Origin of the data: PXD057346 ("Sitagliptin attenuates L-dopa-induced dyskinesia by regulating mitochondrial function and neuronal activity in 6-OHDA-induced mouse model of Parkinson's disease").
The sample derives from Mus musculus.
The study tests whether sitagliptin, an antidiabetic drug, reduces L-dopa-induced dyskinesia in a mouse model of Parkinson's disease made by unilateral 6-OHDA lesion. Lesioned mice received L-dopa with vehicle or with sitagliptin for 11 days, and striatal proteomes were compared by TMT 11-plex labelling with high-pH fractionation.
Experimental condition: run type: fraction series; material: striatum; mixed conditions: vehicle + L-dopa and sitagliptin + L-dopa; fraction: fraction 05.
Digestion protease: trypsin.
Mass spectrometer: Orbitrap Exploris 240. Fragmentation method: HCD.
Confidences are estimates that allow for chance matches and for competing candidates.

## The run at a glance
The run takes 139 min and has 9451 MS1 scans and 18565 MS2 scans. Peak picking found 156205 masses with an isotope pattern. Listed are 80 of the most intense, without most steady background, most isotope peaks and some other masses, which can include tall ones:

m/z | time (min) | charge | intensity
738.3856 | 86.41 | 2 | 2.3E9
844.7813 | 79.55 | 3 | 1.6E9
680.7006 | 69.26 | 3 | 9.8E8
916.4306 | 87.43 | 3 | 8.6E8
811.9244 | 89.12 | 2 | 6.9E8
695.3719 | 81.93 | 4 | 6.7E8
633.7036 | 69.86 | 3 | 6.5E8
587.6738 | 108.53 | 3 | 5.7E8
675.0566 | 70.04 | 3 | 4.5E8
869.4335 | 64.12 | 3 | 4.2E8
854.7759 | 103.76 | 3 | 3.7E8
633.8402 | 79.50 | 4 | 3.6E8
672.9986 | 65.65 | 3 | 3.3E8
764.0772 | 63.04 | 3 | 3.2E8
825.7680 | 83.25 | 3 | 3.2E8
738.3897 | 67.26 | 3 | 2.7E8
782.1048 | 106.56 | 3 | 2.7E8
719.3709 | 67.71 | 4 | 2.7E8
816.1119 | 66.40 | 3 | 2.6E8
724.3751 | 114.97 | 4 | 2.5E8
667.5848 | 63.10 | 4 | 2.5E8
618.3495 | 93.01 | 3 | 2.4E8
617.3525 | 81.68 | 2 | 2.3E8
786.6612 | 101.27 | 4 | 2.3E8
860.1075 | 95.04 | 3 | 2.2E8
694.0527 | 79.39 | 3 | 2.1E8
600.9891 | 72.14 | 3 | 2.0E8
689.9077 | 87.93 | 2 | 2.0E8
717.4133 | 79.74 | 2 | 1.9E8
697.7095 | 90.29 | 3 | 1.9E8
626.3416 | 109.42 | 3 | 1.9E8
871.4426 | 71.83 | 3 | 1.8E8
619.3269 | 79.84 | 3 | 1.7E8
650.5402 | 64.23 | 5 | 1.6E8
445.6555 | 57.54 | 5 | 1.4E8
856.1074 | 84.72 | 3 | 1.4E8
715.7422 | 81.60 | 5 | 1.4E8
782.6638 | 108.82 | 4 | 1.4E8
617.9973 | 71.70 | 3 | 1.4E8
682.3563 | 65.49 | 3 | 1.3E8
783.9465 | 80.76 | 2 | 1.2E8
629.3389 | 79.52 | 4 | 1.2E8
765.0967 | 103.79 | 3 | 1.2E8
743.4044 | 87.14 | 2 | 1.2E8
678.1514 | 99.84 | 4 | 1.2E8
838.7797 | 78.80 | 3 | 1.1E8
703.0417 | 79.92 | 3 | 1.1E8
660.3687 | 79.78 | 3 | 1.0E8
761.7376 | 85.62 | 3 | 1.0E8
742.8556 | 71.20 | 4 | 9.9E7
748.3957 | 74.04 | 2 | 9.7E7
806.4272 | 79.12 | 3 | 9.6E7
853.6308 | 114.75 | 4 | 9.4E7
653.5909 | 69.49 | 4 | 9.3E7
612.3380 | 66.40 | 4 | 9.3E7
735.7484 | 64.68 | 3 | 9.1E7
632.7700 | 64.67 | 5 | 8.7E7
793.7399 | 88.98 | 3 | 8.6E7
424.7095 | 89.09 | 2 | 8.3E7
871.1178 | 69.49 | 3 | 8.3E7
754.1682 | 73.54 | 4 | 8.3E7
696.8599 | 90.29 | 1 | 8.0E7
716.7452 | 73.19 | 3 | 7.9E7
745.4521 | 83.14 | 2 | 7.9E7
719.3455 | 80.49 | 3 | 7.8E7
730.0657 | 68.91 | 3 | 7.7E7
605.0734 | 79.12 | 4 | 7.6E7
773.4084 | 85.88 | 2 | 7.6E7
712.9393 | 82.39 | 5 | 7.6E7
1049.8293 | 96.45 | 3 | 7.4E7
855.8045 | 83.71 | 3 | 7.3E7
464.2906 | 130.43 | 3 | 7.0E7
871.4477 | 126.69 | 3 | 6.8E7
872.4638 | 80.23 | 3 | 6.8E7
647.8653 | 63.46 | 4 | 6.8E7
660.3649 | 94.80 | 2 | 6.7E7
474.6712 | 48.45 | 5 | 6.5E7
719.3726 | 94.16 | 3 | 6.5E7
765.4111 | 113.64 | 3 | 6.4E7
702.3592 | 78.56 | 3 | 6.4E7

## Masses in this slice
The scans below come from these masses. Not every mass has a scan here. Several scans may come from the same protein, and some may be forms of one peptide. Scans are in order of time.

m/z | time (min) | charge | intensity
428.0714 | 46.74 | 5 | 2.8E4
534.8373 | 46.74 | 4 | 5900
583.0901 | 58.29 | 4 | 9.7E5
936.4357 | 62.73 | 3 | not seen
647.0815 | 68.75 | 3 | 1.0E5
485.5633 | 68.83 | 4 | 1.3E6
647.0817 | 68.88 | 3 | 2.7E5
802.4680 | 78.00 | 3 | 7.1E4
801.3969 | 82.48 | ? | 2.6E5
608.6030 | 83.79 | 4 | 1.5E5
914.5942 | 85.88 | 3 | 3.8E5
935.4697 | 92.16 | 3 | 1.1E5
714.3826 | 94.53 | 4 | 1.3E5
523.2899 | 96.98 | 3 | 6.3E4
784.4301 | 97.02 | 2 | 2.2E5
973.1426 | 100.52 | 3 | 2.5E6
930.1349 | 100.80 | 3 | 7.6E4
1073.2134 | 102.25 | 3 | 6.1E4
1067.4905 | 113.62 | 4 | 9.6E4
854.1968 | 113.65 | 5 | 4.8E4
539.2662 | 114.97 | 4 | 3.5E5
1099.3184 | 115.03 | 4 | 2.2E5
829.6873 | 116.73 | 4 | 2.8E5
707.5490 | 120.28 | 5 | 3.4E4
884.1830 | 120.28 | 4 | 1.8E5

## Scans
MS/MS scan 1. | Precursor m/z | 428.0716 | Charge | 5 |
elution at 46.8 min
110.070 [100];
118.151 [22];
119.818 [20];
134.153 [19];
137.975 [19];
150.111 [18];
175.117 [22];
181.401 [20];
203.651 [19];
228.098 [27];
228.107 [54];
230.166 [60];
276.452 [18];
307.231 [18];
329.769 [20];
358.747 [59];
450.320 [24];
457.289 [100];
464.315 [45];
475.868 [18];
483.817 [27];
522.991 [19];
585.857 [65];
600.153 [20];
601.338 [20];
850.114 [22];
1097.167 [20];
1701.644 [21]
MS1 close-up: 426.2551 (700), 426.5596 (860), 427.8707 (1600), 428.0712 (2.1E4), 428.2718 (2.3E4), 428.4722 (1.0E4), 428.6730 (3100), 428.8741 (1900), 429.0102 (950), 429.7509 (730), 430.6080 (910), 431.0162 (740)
Leading candidate: (tmt)-GLGIK(tmt)QDIHLAK(tmt)R
Probability: 99%
Annotation:
110.070 [100] = imm. H;
118.151 [22] = ?;
119.818 [20] = ?;
134.153 [19] = ?;
137.975 [19] = ?;
150.111 [18] = ?;
175.117 [22] = y1;
181.401 [20] = ?;
203.651 [19] = ?;
228.098 [27] = ?;
228.107 [54] = ?;
230.166 [60] = intact tag;
276.452 [18] = ?;
307.231 [18] = ?;
329.769 [20] = ?;
358.747 [59] = y4^2;
450.320 [24] = ?;
457.289 [100] = b3;
464.315 [45] = b5^2;
475.868 [18] = ?;
483.817 [27] = y6^2;
522.991 [19] = y9^3;
585.857 [65] = b7^2;
600.153 [20] = ?;
601.338 [20] = internal K(tmt)QD;
850.114 [22] = ?;
1097.167 [20] = ?;
1701.644 [21] = ?

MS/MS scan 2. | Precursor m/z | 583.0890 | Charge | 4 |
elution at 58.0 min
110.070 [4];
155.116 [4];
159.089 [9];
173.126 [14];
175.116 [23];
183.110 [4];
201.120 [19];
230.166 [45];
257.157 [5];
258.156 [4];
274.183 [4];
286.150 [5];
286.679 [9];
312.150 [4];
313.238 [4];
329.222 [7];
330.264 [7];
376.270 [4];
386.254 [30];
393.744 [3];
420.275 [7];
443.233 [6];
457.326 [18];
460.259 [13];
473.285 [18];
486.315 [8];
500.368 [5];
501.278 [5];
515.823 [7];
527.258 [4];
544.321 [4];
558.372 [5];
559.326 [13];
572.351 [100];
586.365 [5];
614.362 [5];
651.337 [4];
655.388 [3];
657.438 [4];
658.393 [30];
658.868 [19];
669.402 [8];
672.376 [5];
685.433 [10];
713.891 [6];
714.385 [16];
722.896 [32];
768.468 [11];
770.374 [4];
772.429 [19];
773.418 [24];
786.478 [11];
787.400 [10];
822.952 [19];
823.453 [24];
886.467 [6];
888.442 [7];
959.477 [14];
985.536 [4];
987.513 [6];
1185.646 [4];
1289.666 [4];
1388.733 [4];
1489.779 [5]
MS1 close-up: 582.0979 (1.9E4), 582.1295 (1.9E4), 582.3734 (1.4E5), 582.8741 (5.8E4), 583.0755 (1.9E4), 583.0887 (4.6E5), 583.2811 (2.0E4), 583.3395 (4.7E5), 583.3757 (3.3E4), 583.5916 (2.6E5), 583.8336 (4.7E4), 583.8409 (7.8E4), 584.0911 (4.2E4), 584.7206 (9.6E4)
Leading candidate: VK(tmt)DLTVQK(tmt)ADDVVWVR
Probability: 99%
Annotation:
110.070 [4] = ?;
155.116 [4] = ?;
159.089 [9] = imm. W;
173.126 [14] = internal TV-CO;
175.116 [23] = y1;
183.110 [4] = internal TV-H2O;
201.120 [19] = internal TV;
230.166 [45] = intact tag;
257.157 [5] = y2-NH3;
258.156 [4] = internal VW-CO;
274.183 [4] = y2;
286.150 [5] = internal VW;
286.679 [9] = b3^2;
312.150 [4] = ?;
313.238 [4] = ?;
329.222 [7] = ?;
330.264 [7] = ?;
376.270 [4] = ?;
386.254 [30] = ?;
393.744 [3] = b5^2;
420.275 [7] = ?;
443.233 [6] = y3-NH3;
457.326 [18] = b2;
460.259 [13] = y3;
473.285 [18] = internal K(tmt)D;
486.315 [8] = internal QK(tmt);
500.368 [5] = ?;
501.278 [5] = ?;
515.823 [7] = ?;
527.258 [4] = ?;
544.321 [4] = internal K(tmt)AD;
558.372 [5] = ?;
559.326 [13] = y4;
572.351 [100] = b3;
586.365 [5] = internal K(tmt)DL;
614.362 [5] = ?;
651.337 [4] = ?;
655.388 [3] = ?;
657.438 [4] = a4;
658.393 [30] = y5;
658.868 [19] = y9^2;
669.402 [8] = ?;
672.376 [5] = internal QK(tmt)AD;
685.433 [10] = b4;
713.891 [6] = y10-H2O^2;
714.385 [16] = y10-NH3^2;
722.896 [32] = y10^2;
768.468 [11] = b5-H2O;
770.374 [4] = ?;
772.429 [19] = y11^2;
773.418 [24] = y6;
786.478 [11] = b5;
787.400 [10] = ?;
822.952 [19] = y12^2;
823.453 [24] = y12^2+i;
886.467 [6] = ?;
888.442 [7] = y7;
959.477 [14] = y8;
985.536 [4] = ?;
987.513 [6] = ?;
1185.646 [4] = ?;
1289.666 [4] = ?;
1388.733 [4] = ?;
1489.779 [5] = ?

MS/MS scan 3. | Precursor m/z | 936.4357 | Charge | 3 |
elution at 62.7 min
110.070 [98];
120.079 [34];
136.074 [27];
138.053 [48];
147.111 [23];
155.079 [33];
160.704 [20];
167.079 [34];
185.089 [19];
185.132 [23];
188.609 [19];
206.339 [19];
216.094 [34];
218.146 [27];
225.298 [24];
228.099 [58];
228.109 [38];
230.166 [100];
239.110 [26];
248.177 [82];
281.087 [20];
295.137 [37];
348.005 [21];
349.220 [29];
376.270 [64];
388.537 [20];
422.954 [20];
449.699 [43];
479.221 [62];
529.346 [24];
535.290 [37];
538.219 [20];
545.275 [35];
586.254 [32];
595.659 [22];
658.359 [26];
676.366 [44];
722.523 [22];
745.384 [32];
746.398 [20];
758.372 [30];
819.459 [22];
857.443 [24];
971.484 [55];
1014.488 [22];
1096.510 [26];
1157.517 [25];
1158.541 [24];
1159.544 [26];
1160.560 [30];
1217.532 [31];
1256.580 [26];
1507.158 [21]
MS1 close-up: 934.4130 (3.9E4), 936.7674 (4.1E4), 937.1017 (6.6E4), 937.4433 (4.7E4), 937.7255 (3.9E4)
Leading candidate: unassigned

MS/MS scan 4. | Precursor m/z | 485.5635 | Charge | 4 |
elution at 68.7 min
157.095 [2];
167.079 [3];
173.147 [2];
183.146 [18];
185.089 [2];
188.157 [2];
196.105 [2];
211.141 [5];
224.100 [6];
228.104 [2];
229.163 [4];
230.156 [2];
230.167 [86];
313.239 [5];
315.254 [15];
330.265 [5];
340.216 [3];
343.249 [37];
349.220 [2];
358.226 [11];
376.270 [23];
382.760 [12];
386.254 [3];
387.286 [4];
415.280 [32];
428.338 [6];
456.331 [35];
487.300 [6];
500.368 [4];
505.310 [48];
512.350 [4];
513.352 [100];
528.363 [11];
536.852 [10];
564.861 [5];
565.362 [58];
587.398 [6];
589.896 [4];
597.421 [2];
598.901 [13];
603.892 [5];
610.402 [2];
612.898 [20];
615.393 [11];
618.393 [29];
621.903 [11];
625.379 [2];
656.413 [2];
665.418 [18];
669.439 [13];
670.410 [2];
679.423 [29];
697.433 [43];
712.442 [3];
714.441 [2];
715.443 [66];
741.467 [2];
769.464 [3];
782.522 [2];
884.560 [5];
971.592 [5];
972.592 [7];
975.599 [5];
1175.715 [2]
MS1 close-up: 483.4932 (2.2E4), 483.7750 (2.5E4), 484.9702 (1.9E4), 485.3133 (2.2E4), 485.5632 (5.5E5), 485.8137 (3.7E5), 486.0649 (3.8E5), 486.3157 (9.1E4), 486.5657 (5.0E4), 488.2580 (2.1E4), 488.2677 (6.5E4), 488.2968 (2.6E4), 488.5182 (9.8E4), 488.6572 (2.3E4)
Leading candidate: (tmt)-LIGPSLGK(tmt)PLEK(tmt)
Probability: 99%
Annotation:
157.095 [2] = internal PS-CO;
167.079 [3] = internal PS-H2O;
173.147 [2] = ?;
183.146 [18] = internal PL-CO;
185.089 [2] = internal PS;
188.157 [2] = ?;
196.105 [2] = ?;
211.141 [5] = internal PL;
224.100 [6] = ?;
228.104 [2] = ?;
229.163 [4] = ?;
230.156 [2] = ?;
230.167 [86] = intact tag;
313.239 [5] = ?;
315.254 [15] = a1;
330.265 [5] = ?;
340.216 [3] = ?;
343.249 [37] = b1;
349.220 [2] = y4-H2O^2;
358.226 [11] = y4^2;
376.270 [23] = y1;
382.760 [12] = ?;
386.254 [3] = ?;
387.286 [4] = internal GK(tmt)-CO;
415.280 [32] = internal GK(tmt);
428.338 [6] = a2;
456.331 [35] = b2;
487.300 [6] = y2-H2O;
500.368 [4] = ?;
505.310 [48] = y2;
512.350 [4] = ?;
513.352 [100] = b3;
528.363 [11] = internal LGK(tmt);
536.852 [10] = y5^2;
564.861 [5] = ?;
565.362 [58] = y6^2;
587.398 [6] = ?;
589.896 [4] = ?;
597.421 [2] = ?;
598.901 [13] = ?;
603.892 [5] = b8-H2O^2;
610.402 [2] = b4;
612.898 [20] = b8^2;
615.393 [11] = internal SLGK(tmt);
618.393 [29] = y3;
621.903 [11] = y7^2;
625.379 [2] = ?;
656.413 [2] = y8-H2O^2;
665.418 [18] = y8^2;
669.439 [13] = a5;
670.410 [2] = ?;
679.423 [29] = b5-H2O;
697.433 [43] = b5;
712.442 [3] = internal PSLGK(tmt);
714.441 [2] = ?;
715.443 [66] = y4;
741.467 [2] = ?;
769.464 [3] = ?;
782.522 [2] = ?;
884.560 [5] = ?;
971.592 [5] = ?;
972.592 [7] = ?;
975.599 [5] = ?;
1175.715 [2] = ?

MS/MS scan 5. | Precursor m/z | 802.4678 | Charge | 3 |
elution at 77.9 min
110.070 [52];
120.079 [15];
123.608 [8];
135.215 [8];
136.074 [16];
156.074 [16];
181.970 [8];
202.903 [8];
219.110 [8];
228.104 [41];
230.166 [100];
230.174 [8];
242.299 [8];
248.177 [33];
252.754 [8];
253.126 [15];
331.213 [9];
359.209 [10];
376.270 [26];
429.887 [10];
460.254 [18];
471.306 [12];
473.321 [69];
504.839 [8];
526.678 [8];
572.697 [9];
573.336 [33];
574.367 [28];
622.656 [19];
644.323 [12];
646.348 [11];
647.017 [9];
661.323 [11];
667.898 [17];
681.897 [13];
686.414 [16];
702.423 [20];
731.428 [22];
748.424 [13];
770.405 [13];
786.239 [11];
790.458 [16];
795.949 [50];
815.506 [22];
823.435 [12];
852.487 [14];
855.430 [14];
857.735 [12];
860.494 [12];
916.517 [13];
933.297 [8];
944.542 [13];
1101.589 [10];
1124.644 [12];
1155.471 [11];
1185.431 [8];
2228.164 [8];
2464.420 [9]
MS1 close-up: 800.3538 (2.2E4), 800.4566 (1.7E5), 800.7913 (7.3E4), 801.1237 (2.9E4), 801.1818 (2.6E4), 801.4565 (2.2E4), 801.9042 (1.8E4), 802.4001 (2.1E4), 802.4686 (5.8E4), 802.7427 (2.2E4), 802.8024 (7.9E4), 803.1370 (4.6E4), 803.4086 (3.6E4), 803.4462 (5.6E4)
Leading candidate: (tmt)-ETLIN(deam)K(tmt)GFVEIQTPK(tmt)
Probability: 90%
Annotation:
110.070 [52] = ?;
120.079 [15] = imm. F;
123.608 [8] = ?;
135.215 [8] = ?;
136.074 [16] = ?;
156.074 [16] = ?;
181.970 [8] = ?;
202.903 [8] = ?;
219.110 [8] = ?;
228.104 [41] = ?;
230.166 [100] = intact tag;
230.174 [8] = ?;
242.299 [8] = ?;
248.177 [33] = ?;
252.754 [8] = ?;
253.126 [15] = ?;
331.213 [9] = a1;
359.209 [10] = b1;
376.270 [26] = y1;
429.887 [10] = ?;
460.254 [18] = b2;
471.306 [12] = ?;
473.321 [69] = y2;
504.839 [8] = ?;
526.678 [8] = ?;
572.697 [9] = ?;
573.336 [33] = b3;
574.367 [28] = y3;
622.656 [19] = ?;
644.323 [12] = ?;
646.348 [11] = ?;
647.017 [9] = ?;
661.323 [11] = ?;
667.898 [17] = ?;
681.897 [13] = b8^2;
686.414 [16] = b4;
702.423 [20] = y4;
731.428 [22] = b9^2;
748.424 [13] = ?;
770.405 [13] = ?;
786.239 [11] = ?;
790.458 [16] = ?;
795.949 [50] = b10^2;
815.506 [22] = y5;
823.435 [12] = ?;
852.487 [14] = b11^2;
855.430 [14] = ?;
857.735 [12] = ?;
860.494 [12] = y11^2;
916.517 [13] = b12^2;
933.297 [8] = ?;
944.542 [13] = y6;
1101.589 [10] = ?;
1124.644 [12] = ?;
1155.471 [11] = ?;
1185.431 [8] = ?;
2228.164 [8] = ?;
2464.420 [9] = ?

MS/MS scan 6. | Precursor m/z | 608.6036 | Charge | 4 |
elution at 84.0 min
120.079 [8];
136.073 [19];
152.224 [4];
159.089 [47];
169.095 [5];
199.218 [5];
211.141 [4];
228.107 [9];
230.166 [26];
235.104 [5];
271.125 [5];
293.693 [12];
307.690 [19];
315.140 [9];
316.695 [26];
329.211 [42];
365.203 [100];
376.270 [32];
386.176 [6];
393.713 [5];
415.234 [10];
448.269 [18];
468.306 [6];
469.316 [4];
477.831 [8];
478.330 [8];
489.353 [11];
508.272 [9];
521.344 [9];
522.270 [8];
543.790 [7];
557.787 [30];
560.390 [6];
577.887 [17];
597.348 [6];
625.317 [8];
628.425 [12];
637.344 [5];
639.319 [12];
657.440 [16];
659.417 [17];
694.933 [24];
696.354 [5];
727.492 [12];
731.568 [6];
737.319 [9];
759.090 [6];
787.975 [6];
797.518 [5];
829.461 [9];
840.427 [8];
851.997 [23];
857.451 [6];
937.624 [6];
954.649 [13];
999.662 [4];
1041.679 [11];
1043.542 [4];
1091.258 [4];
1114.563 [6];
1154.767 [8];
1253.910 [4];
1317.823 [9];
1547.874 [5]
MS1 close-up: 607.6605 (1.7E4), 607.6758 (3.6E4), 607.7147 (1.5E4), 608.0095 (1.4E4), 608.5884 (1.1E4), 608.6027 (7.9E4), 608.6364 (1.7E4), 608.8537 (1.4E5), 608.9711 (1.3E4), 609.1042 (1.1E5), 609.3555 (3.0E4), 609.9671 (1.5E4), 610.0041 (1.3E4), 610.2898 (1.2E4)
Leading candidate: (tmt)-RVEN(deam)GAWAYLSPLVLRK(tmt)
Probability: 98%
Annotation:
120.079 [8] = ?;
136.073 [19] = imm. Y;
152.224 [4] = ?;
159.089 [47] = imm. W;
169.095 [5] = ?;
199.218 [5] = ?;
211.141 [4] = internal PL;
228.107 [9] = ?;
230.166 [26] = intact tag;
235.104 [5] = internal AY;
271.125 [5] = ?;
293.693 [12] = ?;
307.690 [19] = b3^2;
315.140 [9] = internal GAW;
316.695 [26] = ?;
329.211 [42] = ?;
365.203 [100] = b4^2;
376.270 [32] = y1;
386.176 [6] = internal GAWA;
393.713 [5] = b5^2;
415.234 [10] = ?;
448.269 [18] = ?;
468.306 [6] = b2-NH3;
469.316 [4] = y6-NH3^2;
477.831 [8] = y6^2;
478.330 [8] = y6^2+i;
489.353 [11] = ?;
508.272 [9] = ?;
521.344 [9] = y7^2;
522.270 [8] = b7^2;
543.790 [7] = ?;
557.787 [30] = b8^2;
560.390 [6] = ?;
577.887 [17] = y8^2;
597.348 [6] = b3-NH3;
625.317 [8] = ?;
628.425 [12] = y3-NH3;
637.344 [5] = ?;
639.319 [12] = b9^2;
657.440 [16] = ?;
659.417 [17] = y9^2;
694.933 [24] = y10^2;
696.354 [5] = ?;
727.492 [12] = y4-NH3;
731.568 [6] = ?;
737.319 [9] = ?;
759.090 [6] = ?;
787.975 [6] = y11^2;
797.518 [5] = ?;
829.461 [9] = a6;
840.427 [8] = b6-NH3;
851.997 [23] = y13^2;
857.451 [6] = b6;
937.624 [6] = y6-NH3;
954.649 [13] = y6;
999.662 [4] = ?;
1041.679 [11] = y7;
1043.542 [4] = b7;
1091.258 [4] = ?;
1114.563 [6] = b8;
1154.767 [8] = y8;
1253.910 [4] = ?;
1317.823 [9] = y9;
1547.874 [5] = ?

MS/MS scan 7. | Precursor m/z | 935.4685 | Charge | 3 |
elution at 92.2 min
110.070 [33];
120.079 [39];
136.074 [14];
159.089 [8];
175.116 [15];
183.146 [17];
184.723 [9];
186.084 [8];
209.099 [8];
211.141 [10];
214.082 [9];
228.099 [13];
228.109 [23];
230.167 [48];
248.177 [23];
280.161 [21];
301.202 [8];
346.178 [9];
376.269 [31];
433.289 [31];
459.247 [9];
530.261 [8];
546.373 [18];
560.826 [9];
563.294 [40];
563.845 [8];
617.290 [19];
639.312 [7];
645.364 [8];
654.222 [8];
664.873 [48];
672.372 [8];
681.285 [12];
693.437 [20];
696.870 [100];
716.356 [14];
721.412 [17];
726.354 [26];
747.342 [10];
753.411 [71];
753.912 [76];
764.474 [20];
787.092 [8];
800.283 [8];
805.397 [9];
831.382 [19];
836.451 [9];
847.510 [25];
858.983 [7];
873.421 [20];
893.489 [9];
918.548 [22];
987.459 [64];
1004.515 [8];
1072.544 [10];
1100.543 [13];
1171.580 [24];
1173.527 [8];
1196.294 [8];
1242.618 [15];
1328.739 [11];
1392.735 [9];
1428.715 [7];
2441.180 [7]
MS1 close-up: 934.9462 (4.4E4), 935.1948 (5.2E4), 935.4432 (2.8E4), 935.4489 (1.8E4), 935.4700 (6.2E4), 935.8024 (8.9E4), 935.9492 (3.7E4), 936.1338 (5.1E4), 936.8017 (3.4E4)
Leading candidate: (tmt)-AFDYFNLAANAGNSHAM(ox)AFLGK(tmt)
Probability: 99%
Annotation:
110.070 [33] = imm. H;
120.079 [39] = imm. F;
136.074 [14] = imm. Y;
159.089 [8] = ?;
175.116 [15] = ?;
183.146 [17] = ?;
184.723 [9] = ?;
186.084 [8] = ?;
209.099 [8] = ?;
211.141 [10] = ?;
214.082 [9] = ?;
228.099 [13] = ?;
228.109 [23] = ?;
230.167 [48] = intact tag;
248.177 [23] = ?;
280.161 [21] = ?;
301.202 [8] = b1;
346.178 [9] = ?;
376.269 [31] = y1;
433.289 [31] = y2;
459.247 [9] = ?;
530.261 [8] = ?;
546.373 [18] = y3;
560.826 [9] = ?;
563.294 [40] = b3;
563.845 [8] = ?;
617.290 [19] = ?;
639.312 [7] = ?;
645.364 [8] = ?;
654.222 [8] = ?;
664.873 [48] = ?;
672.372 [8] = ?;
681.285 [12] = ?;
693.437 [20] = y4;
696.870 [100] = ?;
716.356 [14] = y12-NH3^2;
721.412 [17] = ?;
726.354 [26] = b4;
747.342 [10] = ?;
753.411 [71] = ?;
753.912 [76] = ?;
764.474 [20] = y5;
787.092 [8] = ?;
800.283 [8] = ?;
805.397 [9] = ?;
831.382 [19] = ?;
836.451 [9] = ?;
847.510 [25] = y6-CH4SO;
858.983 [7] = ?;
873.421 [20] = b5;
893.489 [9] = ?;
918.548 [22] = y7-CH4SO;
987.459 [64] = b6;
1004.515 [8] = ?;
1072.544 [10] = a7;
1100.543 [13] = b7;
1171.580 [24] = b8;
1173.527 [8] = ?;
1196.294 [8] = ?;
1242.618 [15] = b9;
1328.739 [11] = ?;
1392.735 [9] = ?;
1428.715 [7] = ?;
2441.180 [7] = ?

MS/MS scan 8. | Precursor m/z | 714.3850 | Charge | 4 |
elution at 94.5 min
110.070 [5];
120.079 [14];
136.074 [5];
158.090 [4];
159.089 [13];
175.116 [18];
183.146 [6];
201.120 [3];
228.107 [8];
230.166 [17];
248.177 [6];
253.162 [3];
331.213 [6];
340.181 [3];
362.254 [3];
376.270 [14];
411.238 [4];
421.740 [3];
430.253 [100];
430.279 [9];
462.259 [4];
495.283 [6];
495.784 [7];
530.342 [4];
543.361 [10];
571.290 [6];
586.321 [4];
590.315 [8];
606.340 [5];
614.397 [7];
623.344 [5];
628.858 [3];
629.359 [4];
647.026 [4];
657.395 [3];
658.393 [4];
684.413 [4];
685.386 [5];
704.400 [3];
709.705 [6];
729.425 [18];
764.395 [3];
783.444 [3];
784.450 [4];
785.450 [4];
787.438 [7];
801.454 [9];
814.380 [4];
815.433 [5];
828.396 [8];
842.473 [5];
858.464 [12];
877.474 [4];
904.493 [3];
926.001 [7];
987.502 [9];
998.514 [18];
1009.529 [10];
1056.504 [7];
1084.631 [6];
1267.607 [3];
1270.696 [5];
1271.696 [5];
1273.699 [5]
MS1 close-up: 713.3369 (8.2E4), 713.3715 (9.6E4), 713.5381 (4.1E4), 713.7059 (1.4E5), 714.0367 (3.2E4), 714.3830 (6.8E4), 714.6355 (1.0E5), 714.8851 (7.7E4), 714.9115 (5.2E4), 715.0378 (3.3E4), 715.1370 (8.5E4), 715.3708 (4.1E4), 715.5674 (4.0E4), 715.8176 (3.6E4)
Leading candidate: (tmt)-TVLADEEPLLDRLWDIRQTSVR
Probability: 99%
Annotation:
110.070 [5] = ?;
120.079 [14] = ?;
136.074 [5] = ?;
158.090 [4] = y1-NH3;
159.089 [13] = imm. W;
175.116 [18] = y1;
183.146 [6] = ?;
201.120 [3] = ?;
228.107 [8] = ?;
230.166 [17] = intact tag;
248.177 [6] = ?;
253.162 [3] = ?;
331.213 [6] = b1;
340.181 [3] = internal EPL;
362.254 [3] = ?;
376.270 [14] = ?;
411.238 [4] = ?;
421.740 [3] = y7-NH3^2;
430.253 [100] = y7^2;
430.279 [9] = b2;
462.259 [4] = y4;
495.283 [6] = ?;
495.784 [7] = ?;
530.342 [4] = ?;
543.361 [10] = b3;
571.290 [6] = internal DRLW;
586.321 [4] = ?;
590.315 [8] = y5;
606.340 [5] = ?;
614.397 [7] = b4;
623.344 [5] = y15^3;
628.858 [3] = ?;
629.359 [4] = ?;
647.026 [4] = ?;
657.395 [3] = ?;
658.393 [4] = ?;
684.413 [4] = ?;
685.386 [5] = ?;
704.400 [3] = ?;
709.705 [6] = ?;
729.425 [18] = b5;
764.395 [3] = y12-NH3^2;
783.444 [3] = ?;
784.450 [4] = ?;
785.450 [4] = ?;
787.438 [7] = ?;
801.454 [9] = ?;
814.380 [4] = ?;
815.433 [5] = ?;
828.396 [8] = ?;
842.473 [5] = y7-NH3;
858.464 [12] = b6;
877.474 [4] = y14-NH3^2;
904.493 [3] = ?;
926.001 [7] = y15-NH3^2;
987.502 [9] = b7;
998.514 [18] = b15^2;
1009.529 [10] = ?;
1056.504 [7] = ?;
1084.631 [6] = ?;
1267.607 [3] = ?;
1270.696 [5] = ?;
1271.696 [5] = ?;
1273.699 [5] = ?

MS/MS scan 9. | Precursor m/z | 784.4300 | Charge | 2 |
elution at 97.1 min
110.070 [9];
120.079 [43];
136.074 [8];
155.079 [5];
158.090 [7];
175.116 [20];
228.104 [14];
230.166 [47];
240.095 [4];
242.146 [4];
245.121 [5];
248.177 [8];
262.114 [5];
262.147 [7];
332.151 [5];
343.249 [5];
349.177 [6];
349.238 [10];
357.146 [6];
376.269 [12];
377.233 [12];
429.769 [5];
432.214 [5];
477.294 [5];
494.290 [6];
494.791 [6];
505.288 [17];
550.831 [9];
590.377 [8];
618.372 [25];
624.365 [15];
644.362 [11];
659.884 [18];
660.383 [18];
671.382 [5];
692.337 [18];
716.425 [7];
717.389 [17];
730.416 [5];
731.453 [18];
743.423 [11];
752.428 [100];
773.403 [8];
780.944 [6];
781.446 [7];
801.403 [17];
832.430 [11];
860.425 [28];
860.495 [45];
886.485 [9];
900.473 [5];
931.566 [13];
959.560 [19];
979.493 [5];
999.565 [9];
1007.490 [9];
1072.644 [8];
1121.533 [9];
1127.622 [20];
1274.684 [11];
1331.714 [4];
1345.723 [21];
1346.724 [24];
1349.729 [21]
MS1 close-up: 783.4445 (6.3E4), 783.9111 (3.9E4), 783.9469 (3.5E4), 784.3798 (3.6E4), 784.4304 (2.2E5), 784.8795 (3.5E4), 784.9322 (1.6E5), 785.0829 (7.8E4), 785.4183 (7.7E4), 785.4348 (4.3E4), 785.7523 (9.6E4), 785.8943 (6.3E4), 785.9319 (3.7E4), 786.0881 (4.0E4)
Leading candidate: (tmt)-FQLIEVLM(ox)SSR
Probability: 99%
Annotation:
110.070 [9] = ?;
120.079 [43] = imm. F;
136.074 [8] = ?;
155.079 [5] = ?;
158.090 [7] = y1-NH3;
175.116 [20] = y1;
228.104 [14] = ?;
230.166 [47] = intact tag;
240.095 [4] = ?;
242.146 [4] = ?;
245.121 [5] = y2-NH3;
248.177 [8] = ?;
262.114 [5] = ?;
262.147 [7] = y2;
332.151 [5] = y3-NH3;
343.249 [5] = ?;
349.177 [6] = y3;
349.238 [10] = a1;
357.146 [6] = ?;
376.269 [12] = ?;
377.233 [12] = b1;
429.769 [5] = ?;
432.214 [5] = y4-CH4SO;
477.294 [5] = a2;
494.290 [6] = ?;
494.791 [6] = ?;
505.288 [17] = b2;
550.831 [9] = ?;
590.377 [8] = a3;
618.372 [25] = b3;
624.365 [15] = ?;
644.362 [11] = y6-CH4SO;
659.884 [18] = ?;
660.383 [18] = ?;
671.382 [5] = ?;
692.337 [18] = ?;
716.425 [7] = ?;
717.389 [17] = ?;
730.416 [5] = ?;
731.453 [18] = b4;
743.423 [11] = ?;
752.428 [100] = p-CH4SO^2;
773.403 [8] = y7-CH4SO;
780.944 [6] = ?;
781.446 [7] = ?;
801.403 [17] = ?;
832.430 [11] = ?;
860.425 [28] = ?;
860.495 [45] = b5;
886.485 [9] = y8-CH4SO;
900.473 [5] = ?;
931.566 [13] = a6;
959.560 [19] = b6;
979.493 [5] = ?;
999.565 [9] = y9-CH4SO;
1007.490 [9] = ?;
1072.644 [8] = b7;
1121.533 [9] = ?;
1127.622 [20] = y10-CH4SO;
1274.684 [11] = ?;
1331.714 [4] = ?;
1345.723 [21] = ?;
1346.724 [24] = ?;
1349.729 [21] = ?

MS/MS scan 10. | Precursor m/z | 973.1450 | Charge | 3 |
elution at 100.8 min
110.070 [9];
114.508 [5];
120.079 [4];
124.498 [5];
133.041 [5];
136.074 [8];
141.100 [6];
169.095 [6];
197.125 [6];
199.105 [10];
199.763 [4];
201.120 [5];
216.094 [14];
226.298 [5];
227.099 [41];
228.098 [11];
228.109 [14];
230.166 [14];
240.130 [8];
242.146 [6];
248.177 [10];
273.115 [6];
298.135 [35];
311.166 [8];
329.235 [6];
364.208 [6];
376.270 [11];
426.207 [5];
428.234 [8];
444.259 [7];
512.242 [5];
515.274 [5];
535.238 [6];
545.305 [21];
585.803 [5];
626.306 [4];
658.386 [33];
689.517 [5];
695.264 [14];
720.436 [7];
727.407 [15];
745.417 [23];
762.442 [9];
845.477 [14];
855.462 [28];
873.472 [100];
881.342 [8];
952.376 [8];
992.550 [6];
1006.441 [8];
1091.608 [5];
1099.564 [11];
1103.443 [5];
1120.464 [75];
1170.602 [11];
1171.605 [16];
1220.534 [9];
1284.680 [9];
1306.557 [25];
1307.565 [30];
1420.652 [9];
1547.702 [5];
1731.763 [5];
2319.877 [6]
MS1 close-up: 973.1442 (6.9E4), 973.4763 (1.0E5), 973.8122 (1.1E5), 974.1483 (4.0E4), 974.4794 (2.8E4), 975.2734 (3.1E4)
Leading candidate: (tmt)-VDTLSQPEALSQISVPAAWC(cam)TSGRD
Probability: 99%
Annotation:
110.070 [9] = ?;
114.508 [5] = ?;
120.079 [4] = ?;
124.498 [5] = ?;
133.041 [5] = imm. C(cam);
136.074 [8] = ?;
141.100 [6] = internal PA-CO;
169.095 [6] = internal PA;
197.125 [6] = internal VP;
199.105 [10] = internal PE-CO;
199.763 [4] = ?;
201.120 [5] = internal LS;
216.094 [14] = internal SQ;
226.298 [5] = ?;
227.099 [41] = internal PE;
228.098 [11] = ?;
228.109 [14] = ?;
230.166 [14] = intact tag;
240.130 [8] = internal PAA;
242.146 [6] = internal QI;
248.177 [10] = ?;
273.115 [6] = y2-NH3;
298.135 [35] = internal PEA;
311.166 [8] = ?;
329.235 [6] = b1;
364.208 [6] = ?;
376.270 [11] = ?;
426.207 [5] = internal PAAW;
428.234 [8] = ?;
444.259 [7] = b2;
512.242 [5] = ?;
515.274 [5] = ?;
535.238 [6] = y5;
545.305 [21] = b3;
585.803 [5] = ?;
626.306 [4] = internal PEALSQ;
658.386 [33] = b4;
689.517 [5] = ?;
695.264 [14] = y6;
720.436 [7] = ?;
727.407 [15] = b5-H2O;
745.417 [23] = b5;
762.442 [9] = ?;
845.477 [14] = a6;
855.462 [28] = b6-H2O;
873.472 [100] = b6;
881.342 [8] = y7;
952.376 [8] = y8;
992.550 [6] = ?;
1006.441 [8] = ?;
1091.608 [5] = ?;
1099.564 [11] = b8;
1103.443 [5] = y10-NH3;
1120.464 [75] = y10;
1170.602 [11] = b9;
1171.605 [16] = b9+i;
1220.534 [9] = ?;
1284.680 [9] = ?;
1306.557 [25] = y12;
1307.565 [30] = y12+i;
1420.652 [9] = ?;
1547.702 [5] = y14;
1731.763 [5] = ?;
2319.877 [6] = ?

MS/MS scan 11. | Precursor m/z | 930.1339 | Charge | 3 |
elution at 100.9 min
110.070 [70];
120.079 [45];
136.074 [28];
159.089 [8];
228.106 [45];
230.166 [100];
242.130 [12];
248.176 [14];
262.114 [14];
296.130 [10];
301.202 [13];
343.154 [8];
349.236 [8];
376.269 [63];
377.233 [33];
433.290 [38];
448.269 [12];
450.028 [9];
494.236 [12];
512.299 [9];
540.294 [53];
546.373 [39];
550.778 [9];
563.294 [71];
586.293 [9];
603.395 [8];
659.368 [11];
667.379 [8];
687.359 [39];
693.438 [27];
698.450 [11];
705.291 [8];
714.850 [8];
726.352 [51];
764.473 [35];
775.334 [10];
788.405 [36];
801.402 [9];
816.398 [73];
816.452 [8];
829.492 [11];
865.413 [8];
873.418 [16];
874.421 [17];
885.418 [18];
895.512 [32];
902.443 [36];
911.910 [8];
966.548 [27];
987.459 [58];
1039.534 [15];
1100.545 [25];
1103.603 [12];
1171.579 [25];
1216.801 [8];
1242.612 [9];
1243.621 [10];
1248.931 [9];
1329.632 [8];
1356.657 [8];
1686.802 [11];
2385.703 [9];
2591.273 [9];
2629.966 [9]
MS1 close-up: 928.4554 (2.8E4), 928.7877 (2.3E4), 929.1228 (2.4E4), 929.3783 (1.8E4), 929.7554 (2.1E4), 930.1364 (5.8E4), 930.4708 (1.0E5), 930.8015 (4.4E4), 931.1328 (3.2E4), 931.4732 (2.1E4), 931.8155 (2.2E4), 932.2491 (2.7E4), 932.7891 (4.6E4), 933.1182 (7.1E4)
Compared with scan 7, the neutral mass is about 16.00 Da lighter. Shared peaks include scan 7's b7, b8, b9, y1, y2, y3, y4 and y5.
Leading candidate: (tmt)-AFDYFNLAANAGNSHAMAFLGK(tmt)
Probability: 99%
Annotation:
110.070 [70] = imm. H;
120.079 [45] = imm. F;
136.074 [28] = imm. Y;
159.089 [8] = ?;
228.106 [45] = ?;
230.166 [100] = intact tag;
242.130 [12] = ?;
248.176 [14] = ?;
262.114 [14] = internal FN;
296.130 [10] = internal SHA;
301.202 [13] = b1;
343.154 [8] = ?;
349.236 [8] = ?;
376.269 [63] = y1;
377.233 [33] = ?;
433.290 [38] = y2;
448.269 [12] = b2;
450.028 [9] = ?;
494.236 [12] = ?;
512.299 [9] = ?;
540.294 [53] = ?;
546.373 [39] = y3;
550.778 [9] = ?;
563.294 [71] = b3;
586.293 [9] = ?;
603.395 [8] = ?;
659.368 [11] = ?;
667.379 [8] = ?;
687.359 [39] = ?;
693.438 [27] = y4;
698.450 [11] = ?;
705.291 [8] = ?;
714.850 [8] = ?;
726.352 [51] = b4;
764.473 [35] = y5;
775.334 [10] = ?;
788.405 [36] = ?;
801.402 [9] = ?;
816.398 [73] = ?;
816.452 [8] = ?;
829.492 [11] = ?;
865.413 [8] = ?;
873.418 [16] = b5;
874.421 [17] = b5+i;
885.418 [18] = ?;
895.512 [32] = y6;
902.443 [36] = ?;
911.910 [8] = ?;
966.548 [27] = y7;
987.459 [58] = b6;
1039.534 [15] = ?;
1100.545 [25] = b7;
1103.603 [12] = y8;
1171.579 [25] = b8;
1216.801 [8] = ?;
1242.612 [9] = b9;
1243.621 [10] = b9+i;
1248.931 [9] = ?;
1329.632 [8] = ?;
1356.657 [8] = b10;
1686.802 [11] = ?;
2385.703 [9] = ?;
2591.273 [9] = ?;
2629.966 [9] = ?

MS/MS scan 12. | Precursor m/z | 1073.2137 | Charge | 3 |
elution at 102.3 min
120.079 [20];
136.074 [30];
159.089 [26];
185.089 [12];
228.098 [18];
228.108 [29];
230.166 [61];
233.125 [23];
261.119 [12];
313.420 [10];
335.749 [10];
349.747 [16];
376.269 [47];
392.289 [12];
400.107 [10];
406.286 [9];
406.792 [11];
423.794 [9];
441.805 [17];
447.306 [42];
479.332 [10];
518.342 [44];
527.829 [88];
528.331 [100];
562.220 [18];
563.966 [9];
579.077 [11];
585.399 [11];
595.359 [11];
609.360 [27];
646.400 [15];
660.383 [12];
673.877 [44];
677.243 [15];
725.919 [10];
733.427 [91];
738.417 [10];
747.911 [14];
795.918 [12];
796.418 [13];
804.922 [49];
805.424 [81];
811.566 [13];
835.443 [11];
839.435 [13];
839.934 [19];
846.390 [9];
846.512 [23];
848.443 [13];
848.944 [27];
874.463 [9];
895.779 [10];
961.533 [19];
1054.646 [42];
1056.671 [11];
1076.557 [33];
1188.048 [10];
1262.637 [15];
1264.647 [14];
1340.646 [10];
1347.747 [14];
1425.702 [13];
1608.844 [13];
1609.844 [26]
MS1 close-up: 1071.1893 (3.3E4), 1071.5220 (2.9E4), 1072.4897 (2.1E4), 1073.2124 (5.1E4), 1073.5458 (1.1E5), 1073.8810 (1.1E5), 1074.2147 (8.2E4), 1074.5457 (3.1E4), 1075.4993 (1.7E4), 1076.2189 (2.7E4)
Leading candidate: unknown

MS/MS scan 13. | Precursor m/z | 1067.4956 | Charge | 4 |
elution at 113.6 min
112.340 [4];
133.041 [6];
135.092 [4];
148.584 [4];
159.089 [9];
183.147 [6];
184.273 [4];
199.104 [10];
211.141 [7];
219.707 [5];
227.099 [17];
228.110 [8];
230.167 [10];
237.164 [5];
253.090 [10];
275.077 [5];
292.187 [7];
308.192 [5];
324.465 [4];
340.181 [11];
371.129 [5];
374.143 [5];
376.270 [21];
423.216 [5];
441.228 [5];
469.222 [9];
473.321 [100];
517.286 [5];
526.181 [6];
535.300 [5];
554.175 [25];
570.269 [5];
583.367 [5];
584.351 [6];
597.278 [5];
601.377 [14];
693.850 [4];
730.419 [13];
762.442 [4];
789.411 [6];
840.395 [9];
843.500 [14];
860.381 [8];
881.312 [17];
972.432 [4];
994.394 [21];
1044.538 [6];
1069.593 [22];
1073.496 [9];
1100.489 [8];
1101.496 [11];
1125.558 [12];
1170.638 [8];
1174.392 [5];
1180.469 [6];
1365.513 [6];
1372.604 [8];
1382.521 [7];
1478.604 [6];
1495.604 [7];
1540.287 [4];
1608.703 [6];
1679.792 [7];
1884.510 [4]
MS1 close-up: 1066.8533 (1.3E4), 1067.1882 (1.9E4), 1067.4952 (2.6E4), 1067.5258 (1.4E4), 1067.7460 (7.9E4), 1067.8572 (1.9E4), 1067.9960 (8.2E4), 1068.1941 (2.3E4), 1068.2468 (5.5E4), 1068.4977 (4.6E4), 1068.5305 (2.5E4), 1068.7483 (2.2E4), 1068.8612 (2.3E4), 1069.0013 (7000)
Leading candidate: DHDGEPTEIWDSLLSNENEGSSVLVNC(cam)VTPELEQPK(tmt)
Probability: 90%
Annotation:
112.340 [4] = ?;
133.041 [6] = imm. C(cam);
135.092 [4] = ?;
148.584 [4] = ?;
159.089 [9] = imm. W;
183.147 [6] = ?;
184.273 [4] = ?;
199.104 [10] = internal PT;
211.141 [7] = ?;
219.707 [5] = ?;
227.099 [17] = internal EP;
228.110 [8] = ?;
230.167 [10] = intact tag;
237.164 [5] = y2^2;
253.090 [10] = b2;
275.077 [5] = internal NC(cam);
292.187 [7] = ?;
308.192 [5] = ?;
324.465 [4] = ?;
340.181 [11] = internal PEL;
371.129 [5] = ?;
374.143 [5] = internal VNC(cam);
376.270 [21] = y1;
423.216 [5] = ?;
441.228 [5] = internal PTEI;
469.222 [9] = internal PELE;
473.321 [100] = y2;
517.286 [5] = ?;
526.181 [6] = a5;
535.300 [5] = y7^2;
554.175 [25] = b5;
570.269 [5] = ?;
583.367 [5] = y3-H2O;
584.351 [6] = y3-NH3;
597.278 [5] = internal PELEQ;
601.377 [14] = y3;
693.850 [4] = ?;
730.419 [13] = y4;
762.442 [4] = ?;
789.411 [6] = ?;
840.395 [9] = ?;
843.500 [14] = y5;
860.381 [8] = ?;
881.312 [17] = b8;
972.432 [4] = ?;
994.394 [21] = b9;
1044.538 [6] = ?;
1069.593 [22] = y7;
1073.496 [9] = ?;
1100.489 [8] = ?;
1101.496 [11] = ?;
1125.558 [12] = ?;
1170.638 [8] = y8;
1174.392 [5] = ?;
1180.469 [6] = b10;
1365.513 [6] = ?;
1372.604 [8] = ?;
1382.521 [7] = b12;
1478.604 [6] = ?;
1495.604 [7] = b13;
1540.287 [4] = ?;
1608.703 [6] = b14;
1679.792 [7] = ?;
1884.510 [4] = ?

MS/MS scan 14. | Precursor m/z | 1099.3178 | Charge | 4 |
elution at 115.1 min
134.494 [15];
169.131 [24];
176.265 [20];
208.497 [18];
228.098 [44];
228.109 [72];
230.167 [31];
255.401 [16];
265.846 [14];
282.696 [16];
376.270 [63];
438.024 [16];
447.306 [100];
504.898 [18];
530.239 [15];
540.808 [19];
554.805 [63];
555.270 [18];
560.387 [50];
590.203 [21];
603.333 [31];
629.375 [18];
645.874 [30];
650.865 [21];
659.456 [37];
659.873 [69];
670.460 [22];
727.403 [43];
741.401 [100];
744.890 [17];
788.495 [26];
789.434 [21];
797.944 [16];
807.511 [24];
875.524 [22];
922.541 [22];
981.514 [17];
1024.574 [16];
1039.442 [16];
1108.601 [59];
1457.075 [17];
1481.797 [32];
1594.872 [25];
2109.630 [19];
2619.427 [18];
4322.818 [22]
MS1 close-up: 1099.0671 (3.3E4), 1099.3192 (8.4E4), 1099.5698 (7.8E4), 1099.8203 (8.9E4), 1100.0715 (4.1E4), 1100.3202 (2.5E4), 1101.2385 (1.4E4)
Leading candidate: (tmt)-LTLLHN(deam)GEPLYIPVTQEPAPM(ox)TEDLLEEQSEVLAK(tmt) isolated at M+1
Probability: 80%
Annotation:
134.494 [15] = ?;
169.131 [24] = ?;
176.265 [20] = ?;
208.497 [18] = ?;
228.098 [44] = ?;
228.109 [72] = ?;
230.167 [31] = intact tag;
255.401 [16] = ?;
265.846 [14] = ?;
282.696 [16] = ?;
376.270 [63] = y1;
438.024 [16] = ?;
447.306 [100] = y2;
504.898 [18] = ?;
530.239 [15] = ?;
540.808 [19] = ?;
554.805 [63] = b8^2;
555.270 [18] = internal PVTQE;
560.387 [50] = y3;
590.203 [21] = internal PM(ox)TED;
603.333 [31] = b9^2;
629.375 [18] = ?;
645.874 [30] = ?;
650.865 [21] = b10-H2O^2;
659.456 [37] = y4;
659.873 [69] = b10^2;
670.460 [22] = b4;
727.403 [43] = ?;
741.401 [100] = b11^2;
744.890 [17] = ?;
788.495 [26] = y5;
789.434 [21] = b12-NH3^2;
797.944 [16] = b12^2;
807.511 [24] = b5;
875.524 [22] = y6;
922.541 [22] = b6;
981.514 [17] = ?;
1024.574 [16] = ?;
1039.442 [16] = ?;
1108.601 [59] = b8;
1457.075 [17] = ?;
1481.797 [32] = b11;
1594.872 [25] = b12;
2109.630 [19] = ?;
2619.427 [18] = ?;
4322.818 [22] = ?

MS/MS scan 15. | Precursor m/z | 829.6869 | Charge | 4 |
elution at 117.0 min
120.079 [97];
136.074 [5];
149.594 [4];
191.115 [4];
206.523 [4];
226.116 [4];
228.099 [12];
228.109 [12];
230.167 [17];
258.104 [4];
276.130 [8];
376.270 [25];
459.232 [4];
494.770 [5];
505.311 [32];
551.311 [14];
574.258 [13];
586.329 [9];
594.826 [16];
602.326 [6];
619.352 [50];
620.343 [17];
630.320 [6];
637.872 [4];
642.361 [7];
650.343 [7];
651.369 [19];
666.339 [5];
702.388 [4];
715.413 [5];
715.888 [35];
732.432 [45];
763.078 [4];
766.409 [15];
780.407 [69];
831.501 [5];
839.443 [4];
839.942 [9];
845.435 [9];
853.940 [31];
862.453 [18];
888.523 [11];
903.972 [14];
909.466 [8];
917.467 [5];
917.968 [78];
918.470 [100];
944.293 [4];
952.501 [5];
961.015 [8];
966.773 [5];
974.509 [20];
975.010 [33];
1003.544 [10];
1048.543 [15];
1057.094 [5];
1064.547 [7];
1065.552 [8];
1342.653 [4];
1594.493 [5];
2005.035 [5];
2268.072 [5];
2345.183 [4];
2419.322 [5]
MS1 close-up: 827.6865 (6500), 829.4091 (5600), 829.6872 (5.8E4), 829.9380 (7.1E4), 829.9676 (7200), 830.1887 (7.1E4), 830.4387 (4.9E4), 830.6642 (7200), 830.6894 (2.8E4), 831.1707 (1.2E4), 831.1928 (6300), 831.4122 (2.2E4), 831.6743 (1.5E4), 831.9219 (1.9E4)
Leading candidate: (tmt)-NDDGK(tmt)LSLEEFQLFFADGVLNEK(tmt)
Probability: 99%
Annotation:
120.079 [97] = imm. F;
136.074 [5] = ?;
149.594 [4] = ?;
191.115 [4] = ?;
206.523 [4] = ?;
226.116 [4] = ?;
228.099 [12] = ?;
228.109 [12] = ?;
230.167 [17] = intact tag;
258.104 [4] = ?;
276.130 [8] = internal FQ;
376.270 [25] = y1;
459.232 [4] = b2;
494.770 [5] = b5^2;
505.311 [32] = y2;
551.311 [14] = b6^2;
574.258 [13] = b3;
586.329 [9] = ?;
594.826 [16] = b7^2;
602.326 [6] = y3-NH3;
619.352 [50] = y3;
620.343 [17] = ?;
630.320 [6] = ?;
637.872 [4] = ?;
642.361 [7] = b8-H2O^2;
650.343 [7] = ?;
651.369 [19] = b8^2;
666.339 [5] = ?;
702.388 [4] = ?;
715.413 [5] = y4-NH3;
715.888 [35] = b9^2;
732.432 [45] = y4;
763.078 [4] = ?;
766.409 [15] = ?;
780.407 [69] = b10^2;
831.501 [5] = y5;
839.443 [4] = ?;
839.942 [9] = ?;
845.435 [9] = b11-NH3^2;
853.940 [31] = b11^2;
862.453 [18] = ?;
888.523 [11] = y6;
903.972 [14] = ?;
909.466 [8] = ?;
917.467 [5] = ?;
917.968 [78] = b12^2;
918.470 [100] = b12^2+i;
944.293 [4] = ?;
952.501 [5] = ?;
961.015 [8] = ?;
966.773 [5] = ?;
974.509 [20] = b13^2;
975.010 [33] = b13^2+i;
1003.544 [10] = y7;
1048.543 [15] = ?;
1057.094 [5] = ?;
1064.547 [7] = y16^2;
1065.552 [8] = ?;
1342.653 [4] = ?;
1594.493 [5] = ?;
2005.035 [5] = ?;
2268.072 [5] = ?;
2345.183 [4] = ?;
2419.322 [5] = ?

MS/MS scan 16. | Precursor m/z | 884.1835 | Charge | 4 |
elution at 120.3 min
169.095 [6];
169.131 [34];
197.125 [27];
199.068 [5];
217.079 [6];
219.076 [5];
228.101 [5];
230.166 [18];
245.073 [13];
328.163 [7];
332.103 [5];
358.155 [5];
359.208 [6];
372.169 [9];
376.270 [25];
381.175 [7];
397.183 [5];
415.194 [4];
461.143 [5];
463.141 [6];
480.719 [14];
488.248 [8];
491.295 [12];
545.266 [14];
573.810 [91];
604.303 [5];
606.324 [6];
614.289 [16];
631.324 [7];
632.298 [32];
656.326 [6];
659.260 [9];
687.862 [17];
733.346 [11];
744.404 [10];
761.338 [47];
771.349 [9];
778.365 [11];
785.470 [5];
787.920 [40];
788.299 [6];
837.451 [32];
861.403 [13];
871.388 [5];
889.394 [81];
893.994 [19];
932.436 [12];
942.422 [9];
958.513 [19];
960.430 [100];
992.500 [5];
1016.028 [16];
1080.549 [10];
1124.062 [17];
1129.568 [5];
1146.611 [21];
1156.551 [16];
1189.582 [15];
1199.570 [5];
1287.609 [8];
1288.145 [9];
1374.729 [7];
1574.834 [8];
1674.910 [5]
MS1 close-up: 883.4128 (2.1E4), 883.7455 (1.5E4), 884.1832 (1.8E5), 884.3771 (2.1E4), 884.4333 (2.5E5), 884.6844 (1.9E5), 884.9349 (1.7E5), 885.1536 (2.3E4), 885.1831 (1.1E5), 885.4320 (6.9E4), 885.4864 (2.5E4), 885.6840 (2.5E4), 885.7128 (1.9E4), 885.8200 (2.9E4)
Leading candidate: (tmt)-EEGSEQAPVMSEDELVSIIDGVLRDDDK(tmt)
Probability: 99%
Annotation:
169.095 [6] = internal AP;
169.131 [34] = internal PV-CO;
197.125 [27] = internal PV;
199.068 [5] = internal SE-H2O;
217.079 [6] = internal SE;
219.076 [5] = internal MS;
228.101 [5] = ?;
230.166 [18] = intact tag;
245.073 [13] = internal ED;
328.163 [7] = internal PVM;
332.103 [5] = internal SED;
358.155 [5] = internal DEL;
359.208 [6] = b1;
372.169 [9] = ?;
376.270 [25] = y1;
381.175 [7] = ?;
397.183 [5] = ?;
415.194 [4] = internal PVMS;
461.143 [5] = internal SEDE;
463.141 [6] = internal MSED;
480.719 [14] = ?;
488.248 [8] = b2;
491.295 [12] = y2;
545.266 [14] = b3;
573.810 [91] = y8^2;
604.303 [5] = a4;
606.324 [6] = y3;
614.289 [16] = b4-H2O;
631.324 [7] = y9^2;
632.298 [32] = b4;
656.326 [6] = ?;
659.260 [9] = internal PVMSED;
687.862 [17] = y10^2;
733.346 [11] = a5;
744.404 [10] = y11^2;
761.338 [47] = b5;
771.349 [9] = ?;
778.365 [11] = ?;
785.470 [5] = ?;
787.920 [40] = y12^2;
788.299 [6] = ?;
837.451 [32] = y13^2;
861.403 [13] = a6;
871.388 [5] = b6-H2O;
889.394 [81] = b6;
893.994 [19] = y14^2;
932.436 [12] = a7;
942.422 [9] = b7-H2O;
958.513 [19] = y15^2;
960.430 [100] = b7;
992.500 [5] = ?;
1016.028 [16] = y16^2;
1080.549 [10] = y17^2;
1124.062 [17] = y18^2;
1129.568 [5] = ?;
1146.611 [21] = y8;
1156.551 [16] = b9;
1189.582 [15] = y19^2;
1199.570 [5] = ?;
1287.609 [8] = ?;
1288.145 [9] = ?;
1374.729 [7] = y10;
1574.834 [8] = y12;
1674.910 [5] = ?

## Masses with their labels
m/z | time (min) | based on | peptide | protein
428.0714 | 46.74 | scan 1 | (tmt)-GLGIK(tmt)QDIHLAK(tmt)R | Sel1l
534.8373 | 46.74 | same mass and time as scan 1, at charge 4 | (tmt)-GLGIK(tmt)QDIHLAK(tmt)R | Sel1l
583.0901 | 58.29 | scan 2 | VK(tmt)DLTVQK(tmt)ADDVVWVR | Dars1
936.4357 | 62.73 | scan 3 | unknown | -
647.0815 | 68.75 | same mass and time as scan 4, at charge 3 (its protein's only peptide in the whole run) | (tmt)-LIGPSLGK(tmt)PLEK(tmt) | Rab3gap1 (rests on one peptide)
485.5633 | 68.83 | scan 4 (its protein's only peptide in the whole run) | (tmt)-LIGPSLGK(tmt)PLEK(tmt) | Rab3gap1 (rests on one peptide)
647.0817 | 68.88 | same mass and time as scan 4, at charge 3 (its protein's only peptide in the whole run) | (tmt)-LIGPSLGK(tmt)PLEK(tmt) | Rab3gap1 (rests on one peptide)
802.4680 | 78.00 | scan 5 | (tmt)-ETLIN(deam)K(tmt)GFVEIQTPK(tmt) | Dars1
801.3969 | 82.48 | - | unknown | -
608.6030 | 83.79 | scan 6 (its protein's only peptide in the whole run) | (tmt)-RVEN(deam)GAWAYLSPLVLRK(tmt) | Dennd4b (rests on one peptide)
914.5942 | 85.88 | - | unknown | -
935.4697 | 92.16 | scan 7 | (tmt)-AFDYFNLAANAGNSHAM(ox)AFLGK(tmt) | Sel1l
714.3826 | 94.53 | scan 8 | (tmt)-TVLADEEPLLDRLWDIRQTSVR | Dgkq
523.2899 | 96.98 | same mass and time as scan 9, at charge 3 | (tmt)-FQLIEVLM(ox)SSR | Dgkq
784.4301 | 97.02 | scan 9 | (tmt)-FQLIEVLM(ox)SSR | Dgkq
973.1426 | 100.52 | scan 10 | (tmt)-VDTLSQPEALSQISVPAAWC(cam)TSGRD | Necab2
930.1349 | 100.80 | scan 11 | (tmt)-AFDYFNLAANAGNSHAMAFLGK(tmt) | Sel1l
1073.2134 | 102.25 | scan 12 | unknown | -
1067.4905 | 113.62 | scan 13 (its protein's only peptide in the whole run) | DHDGEPTEIWDSLLSNENEGSSVLVNC(cam)VTPELEQPK(tmt) | Map9 (rests on one peptide)
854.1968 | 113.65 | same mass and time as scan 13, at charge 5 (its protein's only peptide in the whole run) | DHDGEPTEIWDSLLSNENEGSSVLVNC(cam)VTPELEQPK(tmt) | Map9 (rests on one peptide)
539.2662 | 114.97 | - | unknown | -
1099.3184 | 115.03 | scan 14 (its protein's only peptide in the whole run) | (tmt)-LTLLHN(deam)GEPLYIPVTQEPAPM(ox)TEDLLEEQSEVLAK(tmt) isolated at M+1 (uncertain) | Rab3gap1, if the peptide is right (rests on one peptide)
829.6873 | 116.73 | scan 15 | (tmt)-NDDGK(tmt)LSLEEFQLFFADGVLNEK(tmt) | Necab2
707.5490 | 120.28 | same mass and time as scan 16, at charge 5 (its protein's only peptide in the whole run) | (tmt)-EEGSEQAPVMSEDELVSIIDGVLRDDDK(tmt) | Mcfd2 (rests on one peptide)
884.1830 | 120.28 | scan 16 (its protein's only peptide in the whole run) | (tmt)-EEGSEQAPVMSEDELVSIIDGVLRDDDK(tmt) | Mcfd2 (rests on one peptide)

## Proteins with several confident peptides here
- Scans 1, 7 and 11: 2 peptides of Protein sel-1 homolog 1 (Sel1l, Q9Z2G6). These scans cover residues 393-414 and 673-685 of its 790 residues.
- Scans 2 and 5: 2 peptides of Aspartate--tRNA ligase, cytoplasmic (Dars1, Q922B2). These scans cover residues 48-63 and 208-222 of its 501 residues.
- Scans 8 and 9: 2 peptides of Diacylglycerol kinase theta (Dgkq, Q6P5E8). These scans cover residues 436-446 and 451-472 of its 934 residues.
- Scans 10 and 15: 2 peptides of N-terminal EF-hand calcium-binding protein 2 (Necab2, Q91ZP9). These scans cover residues 78-100 and 365-389 of its 389 residues.